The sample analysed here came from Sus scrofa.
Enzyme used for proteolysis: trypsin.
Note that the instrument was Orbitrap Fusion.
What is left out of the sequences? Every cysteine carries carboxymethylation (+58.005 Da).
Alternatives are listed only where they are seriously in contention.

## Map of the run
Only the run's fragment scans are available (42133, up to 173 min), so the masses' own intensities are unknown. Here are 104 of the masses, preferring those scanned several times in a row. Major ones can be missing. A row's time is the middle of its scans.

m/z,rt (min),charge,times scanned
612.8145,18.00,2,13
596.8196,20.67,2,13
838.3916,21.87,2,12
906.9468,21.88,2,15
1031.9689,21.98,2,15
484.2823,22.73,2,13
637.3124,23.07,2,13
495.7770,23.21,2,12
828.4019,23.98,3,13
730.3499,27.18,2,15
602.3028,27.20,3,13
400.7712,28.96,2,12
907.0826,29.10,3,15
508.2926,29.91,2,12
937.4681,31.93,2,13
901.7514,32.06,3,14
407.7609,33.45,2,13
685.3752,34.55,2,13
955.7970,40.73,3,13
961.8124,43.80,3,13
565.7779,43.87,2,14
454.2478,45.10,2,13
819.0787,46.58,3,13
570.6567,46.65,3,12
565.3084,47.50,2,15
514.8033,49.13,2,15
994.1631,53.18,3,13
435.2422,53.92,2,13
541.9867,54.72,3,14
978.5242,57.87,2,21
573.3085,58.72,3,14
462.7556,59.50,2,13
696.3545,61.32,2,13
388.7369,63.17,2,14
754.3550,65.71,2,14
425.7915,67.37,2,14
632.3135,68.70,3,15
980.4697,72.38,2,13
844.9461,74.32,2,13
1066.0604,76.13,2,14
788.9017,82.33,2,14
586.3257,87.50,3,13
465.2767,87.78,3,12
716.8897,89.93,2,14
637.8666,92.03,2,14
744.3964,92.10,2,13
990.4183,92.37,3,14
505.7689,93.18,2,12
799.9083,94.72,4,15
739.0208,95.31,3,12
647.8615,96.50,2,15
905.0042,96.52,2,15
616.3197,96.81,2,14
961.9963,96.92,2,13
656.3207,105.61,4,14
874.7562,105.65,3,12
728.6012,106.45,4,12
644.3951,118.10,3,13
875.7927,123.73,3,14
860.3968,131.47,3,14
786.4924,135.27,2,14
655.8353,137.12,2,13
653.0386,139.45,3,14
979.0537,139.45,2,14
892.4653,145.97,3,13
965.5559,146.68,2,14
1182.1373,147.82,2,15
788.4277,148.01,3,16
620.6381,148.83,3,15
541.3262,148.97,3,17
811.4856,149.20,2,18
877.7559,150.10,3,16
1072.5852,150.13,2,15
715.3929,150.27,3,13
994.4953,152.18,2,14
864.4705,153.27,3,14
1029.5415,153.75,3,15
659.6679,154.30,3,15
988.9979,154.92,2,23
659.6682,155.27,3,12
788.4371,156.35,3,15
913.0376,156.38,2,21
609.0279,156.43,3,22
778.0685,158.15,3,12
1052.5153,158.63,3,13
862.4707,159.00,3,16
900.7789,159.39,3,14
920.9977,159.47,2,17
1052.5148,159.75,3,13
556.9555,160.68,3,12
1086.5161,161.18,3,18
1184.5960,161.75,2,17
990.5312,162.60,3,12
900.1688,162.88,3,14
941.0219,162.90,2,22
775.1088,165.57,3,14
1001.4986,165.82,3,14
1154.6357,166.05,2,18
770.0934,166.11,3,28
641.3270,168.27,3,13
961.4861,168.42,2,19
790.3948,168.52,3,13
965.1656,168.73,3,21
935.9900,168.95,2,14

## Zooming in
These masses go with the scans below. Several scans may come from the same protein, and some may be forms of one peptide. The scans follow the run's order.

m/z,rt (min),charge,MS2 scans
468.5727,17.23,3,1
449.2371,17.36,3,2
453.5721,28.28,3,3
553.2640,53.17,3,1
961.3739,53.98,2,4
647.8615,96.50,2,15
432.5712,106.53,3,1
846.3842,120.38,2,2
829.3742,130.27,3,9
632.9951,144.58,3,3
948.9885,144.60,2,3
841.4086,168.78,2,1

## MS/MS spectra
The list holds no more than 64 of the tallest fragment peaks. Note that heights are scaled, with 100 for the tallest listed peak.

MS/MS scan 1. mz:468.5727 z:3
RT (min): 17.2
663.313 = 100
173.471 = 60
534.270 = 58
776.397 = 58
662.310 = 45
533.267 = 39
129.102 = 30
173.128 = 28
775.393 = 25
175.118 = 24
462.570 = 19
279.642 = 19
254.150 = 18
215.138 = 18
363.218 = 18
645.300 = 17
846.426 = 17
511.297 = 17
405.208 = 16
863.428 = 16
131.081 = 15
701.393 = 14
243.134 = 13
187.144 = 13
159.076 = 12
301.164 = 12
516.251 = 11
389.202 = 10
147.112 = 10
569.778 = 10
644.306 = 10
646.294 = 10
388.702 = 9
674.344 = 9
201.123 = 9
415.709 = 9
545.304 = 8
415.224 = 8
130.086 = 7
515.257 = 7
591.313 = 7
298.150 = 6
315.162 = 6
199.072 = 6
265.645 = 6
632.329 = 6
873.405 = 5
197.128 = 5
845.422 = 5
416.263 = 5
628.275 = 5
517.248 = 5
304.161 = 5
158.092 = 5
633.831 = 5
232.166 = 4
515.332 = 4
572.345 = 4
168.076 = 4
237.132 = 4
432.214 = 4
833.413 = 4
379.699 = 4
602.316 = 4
Top candidate: unassigned

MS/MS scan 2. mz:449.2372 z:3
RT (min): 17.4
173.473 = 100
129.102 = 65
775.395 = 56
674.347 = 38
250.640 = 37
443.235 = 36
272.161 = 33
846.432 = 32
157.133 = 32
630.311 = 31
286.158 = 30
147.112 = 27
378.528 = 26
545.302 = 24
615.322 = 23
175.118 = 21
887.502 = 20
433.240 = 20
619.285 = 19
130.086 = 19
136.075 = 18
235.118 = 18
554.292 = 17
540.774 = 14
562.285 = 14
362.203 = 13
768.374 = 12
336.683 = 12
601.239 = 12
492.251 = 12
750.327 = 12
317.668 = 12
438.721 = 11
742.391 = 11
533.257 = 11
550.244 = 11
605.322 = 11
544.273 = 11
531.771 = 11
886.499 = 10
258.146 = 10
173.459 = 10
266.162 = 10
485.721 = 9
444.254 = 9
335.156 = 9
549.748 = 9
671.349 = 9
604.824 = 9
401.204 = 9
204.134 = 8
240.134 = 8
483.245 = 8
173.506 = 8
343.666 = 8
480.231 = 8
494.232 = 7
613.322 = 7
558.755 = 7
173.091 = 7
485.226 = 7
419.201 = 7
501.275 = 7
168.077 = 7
Top candidate: HKPHATEEQLR - confident
Source protein: Albumin (ALB, P08835)
Identified fragments:
175.118 y1
250.640 b4^2
266.162 b2
286.158 b5^2
336.683 b6^2
401.204 b7^2
443.235 p-18^3
483.245 b4-17
492.251 y8^2
531.771 y9-18^2
540.774 y9^2
545.302 y4
604.824 y10^2
605.322 y10^2 isotope
674.347 y5
775.395 y6
846.432 y7

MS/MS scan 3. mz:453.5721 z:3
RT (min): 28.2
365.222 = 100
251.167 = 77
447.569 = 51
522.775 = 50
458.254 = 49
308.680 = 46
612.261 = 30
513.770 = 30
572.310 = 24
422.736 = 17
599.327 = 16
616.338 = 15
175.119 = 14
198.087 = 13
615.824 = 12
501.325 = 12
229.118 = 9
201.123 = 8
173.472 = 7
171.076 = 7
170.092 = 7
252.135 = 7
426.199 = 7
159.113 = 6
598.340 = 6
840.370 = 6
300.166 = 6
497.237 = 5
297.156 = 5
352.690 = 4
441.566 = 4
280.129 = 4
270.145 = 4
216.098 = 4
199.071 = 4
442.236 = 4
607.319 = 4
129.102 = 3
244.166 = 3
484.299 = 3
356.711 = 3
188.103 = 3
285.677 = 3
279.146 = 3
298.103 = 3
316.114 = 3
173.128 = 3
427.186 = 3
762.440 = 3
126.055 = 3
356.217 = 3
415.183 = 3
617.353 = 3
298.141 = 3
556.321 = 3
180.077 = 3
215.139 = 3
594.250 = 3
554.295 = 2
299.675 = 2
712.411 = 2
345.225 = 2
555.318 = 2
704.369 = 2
Top candidate: none found

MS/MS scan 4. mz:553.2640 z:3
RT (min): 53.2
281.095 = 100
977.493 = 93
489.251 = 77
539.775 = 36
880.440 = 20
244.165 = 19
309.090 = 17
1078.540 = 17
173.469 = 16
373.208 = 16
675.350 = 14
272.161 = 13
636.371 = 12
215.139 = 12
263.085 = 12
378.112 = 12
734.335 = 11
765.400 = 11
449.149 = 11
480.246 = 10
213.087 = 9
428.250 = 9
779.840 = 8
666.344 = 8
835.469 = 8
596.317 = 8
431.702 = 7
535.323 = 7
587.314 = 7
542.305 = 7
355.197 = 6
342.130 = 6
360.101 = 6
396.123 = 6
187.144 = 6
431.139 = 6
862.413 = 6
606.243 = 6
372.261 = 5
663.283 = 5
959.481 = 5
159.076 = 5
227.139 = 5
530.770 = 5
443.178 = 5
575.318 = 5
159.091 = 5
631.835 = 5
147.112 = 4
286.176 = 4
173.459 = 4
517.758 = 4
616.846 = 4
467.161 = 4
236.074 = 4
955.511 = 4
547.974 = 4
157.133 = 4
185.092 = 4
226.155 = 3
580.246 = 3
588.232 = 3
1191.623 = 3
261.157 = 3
Top candidate: CFSALTPDETYKPK - confident
Source protein: Albumin (ALB, P08835)
Identified fragments:
147.112 y1
159.076 internal-SA
185.092 internal-PD-28
187.144 internal-LT-28
213.087 internal-PD
215.139 internal-LT
226.155 y2-18
227.139 y2-17
244.165 y2
272.161 internal-SAL
281.095 a2
286.176 internal-ALT
309.090 b2
342.130 internal-PDE
372.261 y3
373.208 internal-SALT
378.112 b3-18
396.123 b3
443.178 internal-TPDE
449.149 b4-18
467.161 b4
480.246 y8-18^2
489.251 y8^2
530.770 y9-18^2
535.323 y4
539.775 y9^2
580.246 b5
587.314 y10-18^2
596.317 y10^2
606.243 internal-PDETY
631.835 y11^2
636.371 y5
663.283 b6-18
666.344 y12-18^2
675.350 y12^2
734.335 internal-PDETYK
880.440 y7
959.481 y8-18
977.493 y8
1078.540 y9
1191.623 y10

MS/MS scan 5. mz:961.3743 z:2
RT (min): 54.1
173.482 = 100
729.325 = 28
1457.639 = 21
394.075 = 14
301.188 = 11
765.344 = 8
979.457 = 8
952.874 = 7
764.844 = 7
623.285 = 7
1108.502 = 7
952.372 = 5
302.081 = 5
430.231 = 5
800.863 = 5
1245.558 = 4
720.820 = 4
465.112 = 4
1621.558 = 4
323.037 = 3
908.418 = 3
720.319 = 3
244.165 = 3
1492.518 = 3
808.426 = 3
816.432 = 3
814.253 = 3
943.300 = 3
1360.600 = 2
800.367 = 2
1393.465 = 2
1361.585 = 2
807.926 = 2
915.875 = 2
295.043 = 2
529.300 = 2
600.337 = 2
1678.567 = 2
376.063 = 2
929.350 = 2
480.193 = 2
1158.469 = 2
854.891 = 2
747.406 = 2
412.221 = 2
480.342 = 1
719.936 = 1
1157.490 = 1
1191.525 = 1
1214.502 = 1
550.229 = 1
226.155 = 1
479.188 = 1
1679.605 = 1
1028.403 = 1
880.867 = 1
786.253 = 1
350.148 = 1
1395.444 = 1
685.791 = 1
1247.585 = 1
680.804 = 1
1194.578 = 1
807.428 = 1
Top candidate: CCAAPDHEACFAVEGPK - confident
Source protein: Albumin (ALB, P08835)
Identified fragments:
226.155 y2-18
244.165 y2
295.043 a2
301.188 y3
323.037 b2
350.148 internal-PDH
376.063 b3-18
394.075 b3
412.221 y4-18
430.231 y4
465.112 b4
479.188 internal-PDHE
529.300 y5
550.229 internal-PDHEA
600.337 y6
623.285 y11^2
680.804 y12^2
720.319 y13-18^2
720.820 y13-17^2
729.325 y13^2
747.406 y7
764.844 y14^2
765.344 y14^2 isotope
786.253 a7
800.367 y15^2
814.253 b7
880.867 y16^2
908.418 y8
943.300 b8
952.372 p-18^2
952.874 p-17^2
979.457 y9
1108.502 y10
1245.558 y11
1360.600 y12
1393.465 b12
1457.639 y13
1492.518 b13
1621.558 b14

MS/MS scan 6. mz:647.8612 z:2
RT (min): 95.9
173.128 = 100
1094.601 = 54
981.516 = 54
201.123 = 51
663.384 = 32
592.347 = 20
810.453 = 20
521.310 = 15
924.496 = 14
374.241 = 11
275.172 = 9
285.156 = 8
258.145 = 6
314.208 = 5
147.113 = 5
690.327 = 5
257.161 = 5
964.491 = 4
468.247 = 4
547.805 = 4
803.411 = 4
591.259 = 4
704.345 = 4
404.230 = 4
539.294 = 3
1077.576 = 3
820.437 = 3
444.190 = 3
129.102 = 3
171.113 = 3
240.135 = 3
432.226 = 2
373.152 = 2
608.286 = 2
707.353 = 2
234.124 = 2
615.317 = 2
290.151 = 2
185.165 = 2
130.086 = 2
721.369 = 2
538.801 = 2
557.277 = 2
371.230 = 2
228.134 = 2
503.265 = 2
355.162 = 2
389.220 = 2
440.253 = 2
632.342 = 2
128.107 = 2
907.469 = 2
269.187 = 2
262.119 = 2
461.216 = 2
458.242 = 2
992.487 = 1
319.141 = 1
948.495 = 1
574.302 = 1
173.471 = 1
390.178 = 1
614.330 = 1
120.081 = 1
Top candidate: TVLGNFAAFVQK - confident
Source protein: Albumin (ALB, P08835)
Identified fragments:
120.081 imm. F
129.102 y1-18
130.086 y1-17
147.113 y1
171.113 internal-LG
173.128 a2
201.123 b2
228.134 internal-VQ
234.124 internal-NF-28
257.161 y2-18
258.145 y2-17
262.119 internal-NF
275.172 y2
285.156 internal-LGN
290.151 internal-FAA
314.208 b3
319.141 internal-GNF
371.230 b4
374.241 y3
389.220 internal-AAFV
390.178 internal-GNFA
432.226 internal-LGNF
468.247 b5-17
521.310 y4
539.294 y10-17^2
547.805 y10^2
592.347 y5
614.330 b6-18
615.317 b6-17
632.342 b6
663.384 y6
810.453 y7
907.469 y8-17
924.496 y8
964.491 y9-17
981.516 y9
1077.576 y10-17
1094.601 y10

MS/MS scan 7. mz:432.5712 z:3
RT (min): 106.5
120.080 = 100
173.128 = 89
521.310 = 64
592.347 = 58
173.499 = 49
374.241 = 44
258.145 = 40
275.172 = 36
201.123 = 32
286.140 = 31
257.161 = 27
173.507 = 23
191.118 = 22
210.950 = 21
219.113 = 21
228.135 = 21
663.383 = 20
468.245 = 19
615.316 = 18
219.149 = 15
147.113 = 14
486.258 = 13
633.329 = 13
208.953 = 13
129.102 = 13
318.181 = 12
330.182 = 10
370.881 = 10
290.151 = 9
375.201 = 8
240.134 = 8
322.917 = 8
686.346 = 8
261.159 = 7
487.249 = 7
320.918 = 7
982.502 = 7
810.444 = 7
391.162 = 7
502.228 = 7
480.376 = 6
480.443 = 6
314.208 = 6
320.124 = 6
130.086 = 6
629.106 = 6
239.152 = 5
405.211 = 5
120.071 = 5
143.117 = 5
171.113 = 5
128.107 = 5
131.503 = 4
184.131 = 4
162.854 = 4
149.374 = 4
Against scan 6, the neutral mass is about 0.98 Da heavier. The peaks in common include scan 6's b2, b3, y1, y2, y3, y4, y5 and y6. Moved by the same mass: scan 6's b6 to 633.329, y9 to 982.502.
Top candidate: TVLGN(deam)FAAFVQK - confident
Source protein: Albumin (ALB, P08835)
Identified fragments:
120.080 imm. F
129.102 y1-18
130.086 y1-17
143.117 internal-LG-28
147.113 y1
171.113 internal-LG
173.128 a2
191.118 internal-FA-28
201.123 b2
219.113 internal-FA
228.135 internal-VQ
257.161 y2-18
258.145 y2-17
261.159 y4^2
275.172 y2
286.140 internal-LGN(deam)
290.151 internal-FAA
314.208 b3
318.181 internal-AFV
320.124 internal-GN(deam)F
374.241 y3
375.201 internal-FVQ
391.162 internal-GN(deam)FA
468.245 b5-18
486.258 b5
521.310 y4
592.347 y5
615.316 b6-18
633.329 b6
663.383 y6
686.346 b7-18
982.502 y9

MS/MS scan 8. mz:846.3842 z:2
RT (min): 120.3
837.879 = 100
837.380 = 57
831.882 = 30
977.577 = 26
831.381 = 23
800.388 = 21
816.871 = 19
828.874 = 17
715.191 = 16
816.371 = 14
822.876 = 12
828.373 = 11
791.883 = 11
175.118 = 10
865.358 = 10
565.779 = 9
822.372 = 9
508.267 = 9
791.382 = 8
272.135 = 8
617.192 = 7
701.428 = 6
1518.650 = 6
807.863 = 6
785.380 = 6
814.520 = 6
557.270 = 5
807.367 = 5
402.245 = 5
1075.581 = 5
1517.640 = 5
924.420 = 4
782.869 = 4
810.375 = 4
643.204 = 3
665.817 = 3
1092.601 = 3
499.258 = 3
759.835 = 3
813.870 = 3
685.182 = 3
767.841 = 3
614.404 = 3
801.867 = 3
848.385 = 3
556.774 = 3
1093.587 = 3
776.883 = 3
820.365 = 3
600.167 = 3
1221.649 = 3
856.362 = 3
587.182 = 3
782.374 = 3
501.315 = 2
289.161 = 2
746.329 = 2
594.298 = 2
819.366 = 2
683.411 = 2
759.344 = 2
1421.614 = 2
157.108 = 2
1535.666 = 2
Top candidate: LSCAEDYLSLVLNR with a calcium ion in place of two protons (+37.947 Da) (unlocalised) - fairly confident
Source protein: Albumin (ALB, P08835)
Identified fragments:
157.108 y1-18
175.118 y1
272.135 y2-17
289.161 y2
402.245 y3
501.315 y4
600.167 b5
614.404 y5
665.817 y11^2
683.411 y6-18
701.428 y6
715.191 b6
746.329 y12^2
814.520 y7
837.380 p-18^2
837.879 p-17^2
977.577 y8
1075.581 y9-17
1092.601 y9
1517.640 b13
1518.650 b13 isotope

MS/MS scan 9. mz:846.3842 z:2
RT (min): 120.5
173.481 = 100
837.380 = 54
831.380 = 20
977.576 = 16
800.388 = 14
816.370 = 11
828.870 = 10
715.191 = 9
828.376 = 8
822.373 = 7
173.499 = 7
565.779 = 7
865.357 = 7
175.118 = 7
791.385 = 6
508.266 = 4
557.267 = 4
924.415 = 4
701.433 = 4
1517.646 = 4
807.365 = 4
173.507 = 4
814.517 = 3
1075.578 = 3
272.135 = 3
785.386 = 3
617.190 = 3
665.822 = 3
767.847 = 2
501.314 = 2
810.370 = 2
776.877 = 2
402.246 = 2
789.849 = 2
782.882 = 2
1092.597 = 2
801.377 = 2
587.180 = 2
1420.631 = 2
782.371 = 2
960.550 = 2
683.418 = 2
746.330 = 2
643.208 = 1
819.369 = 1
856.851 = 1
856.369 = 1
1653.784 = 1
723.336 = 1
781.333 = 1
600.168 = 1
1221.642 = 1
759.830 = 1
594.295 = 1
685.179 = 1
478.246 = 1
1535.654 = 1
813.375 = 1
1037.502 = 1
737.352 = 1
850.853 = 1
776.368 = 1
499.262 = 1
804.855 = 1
Same precursor as scan 8 and at about the same time. Recurring here: scan 8's y3, y4, y6, y7, y8, y9, y11^2 and y12^2.
Top candidate: LSCAEDYLSLVLNR with a calcium ion in place of two protons (+37.947 Da); the site is not settled - fairly confident
Source protein: Albumin (ALB, P08835)
Identified fragments:
175.118 y1
272.135 y2-17
402.246 y3
501.314 y4
600.168 b5
665.822 y11^2
683.418 y6-18
701.433 y6
715.191 b6
746.330 y12^2
781.333 y13-17^2
789.849 y13^2
814.517 y7
837.380 p-18^2
960.550 y8-17
977.576 y8
1075.578 y9-17
1092.597 y9
1517.646 b13

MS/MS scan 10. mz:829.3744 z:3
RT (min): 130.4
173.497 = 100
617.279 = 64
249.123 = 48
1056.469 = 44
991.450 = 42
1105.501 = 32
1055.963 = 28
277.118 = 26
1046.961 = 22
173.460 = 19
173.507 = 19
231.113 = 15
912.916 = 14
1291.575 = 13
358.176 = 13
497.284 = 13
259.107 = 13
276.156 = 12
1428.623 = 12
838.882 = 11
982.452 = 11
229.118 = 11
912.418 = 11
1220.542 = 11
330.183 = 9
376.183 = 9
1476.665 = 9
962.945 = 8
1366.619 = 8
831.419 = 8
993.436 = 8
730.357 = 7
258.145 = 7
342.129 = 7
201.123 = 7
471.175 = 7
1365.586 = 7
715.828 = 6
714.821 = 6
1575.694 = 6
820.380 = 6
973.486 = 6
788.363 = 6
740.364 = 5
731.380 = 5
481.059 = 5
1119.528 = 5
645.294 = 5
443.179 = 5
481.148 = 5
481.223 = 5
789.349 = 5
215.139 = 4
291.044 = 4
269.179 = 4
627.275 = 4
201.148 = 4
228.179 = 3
Top candidate: EFVEGTFTFHADLCTLPEDEK - confident
Source protein: Albumin (ALB, P08835)
Identified fragments:
201.123 internal-VE-28
215.139 internal-TL
229.118 internal-VE
249.123 a2
258.145 y2-18
259.107 b2-18
276.156 y2
277.118 b2
342.129 internal-PED
358.176 b3-18
376.183 b3
471.175 internal-PEDE
617.279 y5
645.294 b6-18
714.821 y12^2
730.357 y6
788.363 y13^2
831.419 y7
838.882 y14^2
912.418 y15^2
912.916 y15^2 isotope
962.945 y16^2
982.452 y17-18^2
991.450 y17^2
1046.961 y18-18^2
1055.963 y18^2
1056.469 y18^2 isotope
1105.501 y9
1220.542 y10
1291.575 y11
1428.623 y12
1476.665 b13-18
1575.694 y13

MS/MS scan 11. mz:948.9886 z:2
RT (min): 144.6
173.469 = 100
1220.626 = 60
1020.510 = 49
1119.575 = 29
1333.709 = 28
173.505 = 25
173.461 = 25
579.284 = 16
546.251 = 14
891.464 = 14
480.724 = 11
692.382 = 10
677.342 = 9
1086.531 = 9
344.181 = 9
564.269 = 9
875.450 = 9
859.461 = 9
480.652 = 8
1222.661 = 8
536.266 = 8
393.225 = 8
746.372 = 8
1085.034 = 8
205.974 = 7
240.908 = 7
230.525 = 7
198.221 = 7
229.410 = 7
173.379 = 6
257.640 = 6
Top candidate: GYTELLTVEQALADFAR - confident
Source protein: Dipeptidyl peptidase 2 (DPP7, A0A286ZJD8)
Identified fragments:
344.181 internal-TEL
393.225 y3
546.251 b5-18
564.269 b5
579.284 y5
677.342 b6
692.382 y6
746.372 y7-17
859.461 b8-18
891.464 y8
1020.510 y9
1119.575 y10
1220.626 y11
1333.709 y12

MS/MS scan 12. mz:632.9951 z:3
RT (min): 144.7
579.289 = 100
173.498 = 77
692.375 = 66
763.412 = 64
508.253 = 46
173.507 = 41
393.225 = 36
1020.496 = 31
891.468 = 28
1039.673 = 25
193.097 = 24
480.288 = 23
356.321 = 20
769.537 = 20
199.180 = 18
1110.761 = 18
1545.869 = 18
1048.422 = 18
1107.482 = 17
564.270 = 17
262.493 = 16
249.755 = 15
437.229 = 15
Same neutral mass as scan 11, in a different charge state and at about the same time. Recurring here: scan 11's b5, y3, y5, y6 and y8.
Top candidate: GYTELLTVEQALADFAR - confident
Source protein: Dipeptidyl peptidase 2 (DPP7, A0A286ZJD8)
Identified fragments:
193.097 a2
393.225 y3
437.229 y8-18^2
508.253 y4
564.270 b5
579.289 y5
692.375 y6
763.412 y7
891.468 y8

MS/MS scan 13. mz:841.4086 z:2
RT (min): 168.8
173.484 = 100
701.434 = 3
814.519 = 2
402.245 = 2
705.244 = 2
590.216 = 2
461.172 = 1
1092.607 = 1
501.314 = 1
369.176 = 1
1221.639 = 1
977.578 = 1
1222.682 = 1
Top candidate: (fo)-LSCAEDYLSLVLNR - doubtful; alternatively LS(fo)CAEDYLSLVLNR - doubtful
Localization is not certain.
Source protein: Albumin (ALB, P08835), if the peptide is right
Identified fragments for the first candidate:
402.245 y3
461.172 b4
501.314 y4
590.216 b5
701.434 y6
705.244 b6
814.519 y7
977.578 y8
1092.607 y9
1221.639 y10

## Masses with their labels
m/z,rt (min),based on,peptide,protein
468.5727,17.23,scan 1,no label,-
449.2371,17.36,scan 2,HKPHATEEQLR,ALB
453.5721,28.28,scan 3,no label,-
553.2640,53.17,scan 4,CFSALTPDETYKPK,ALB
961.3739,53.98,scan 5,CCAAPDHEACFAVEGPK,ALB
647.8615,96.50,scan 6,TVLGNFAAFVQK,ALB
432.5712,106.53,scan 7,TVLGN(deam)FAAFVQK,ALB
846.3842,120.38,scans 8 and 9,"LSCAEDYLSLVLNR, carrying a calcium ion in place of two protons (+37.947 Da) at an undetermined site",ALB
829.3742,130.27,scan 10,EFVEGTFTFHADLCTLPEDEK,ALB
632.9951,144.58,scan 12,GYTELLTVEQALADFAR,DPP7
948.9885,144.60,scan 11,GYTELLTVEQALADFAR,DPP7
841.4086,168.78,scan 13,(fo)-LSCAEDYLSLVLNR (only a guess),"ALB, if the peptide is right"

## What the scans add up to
- Scans 2, 4, 5, 6, 7, 8, 9 and 10: 6 peptides of Albumin (ALB, P08835). These scans cover residues 469-482, 510-544 and 558-597 of its 607 residues. Scan 13 may belong here too.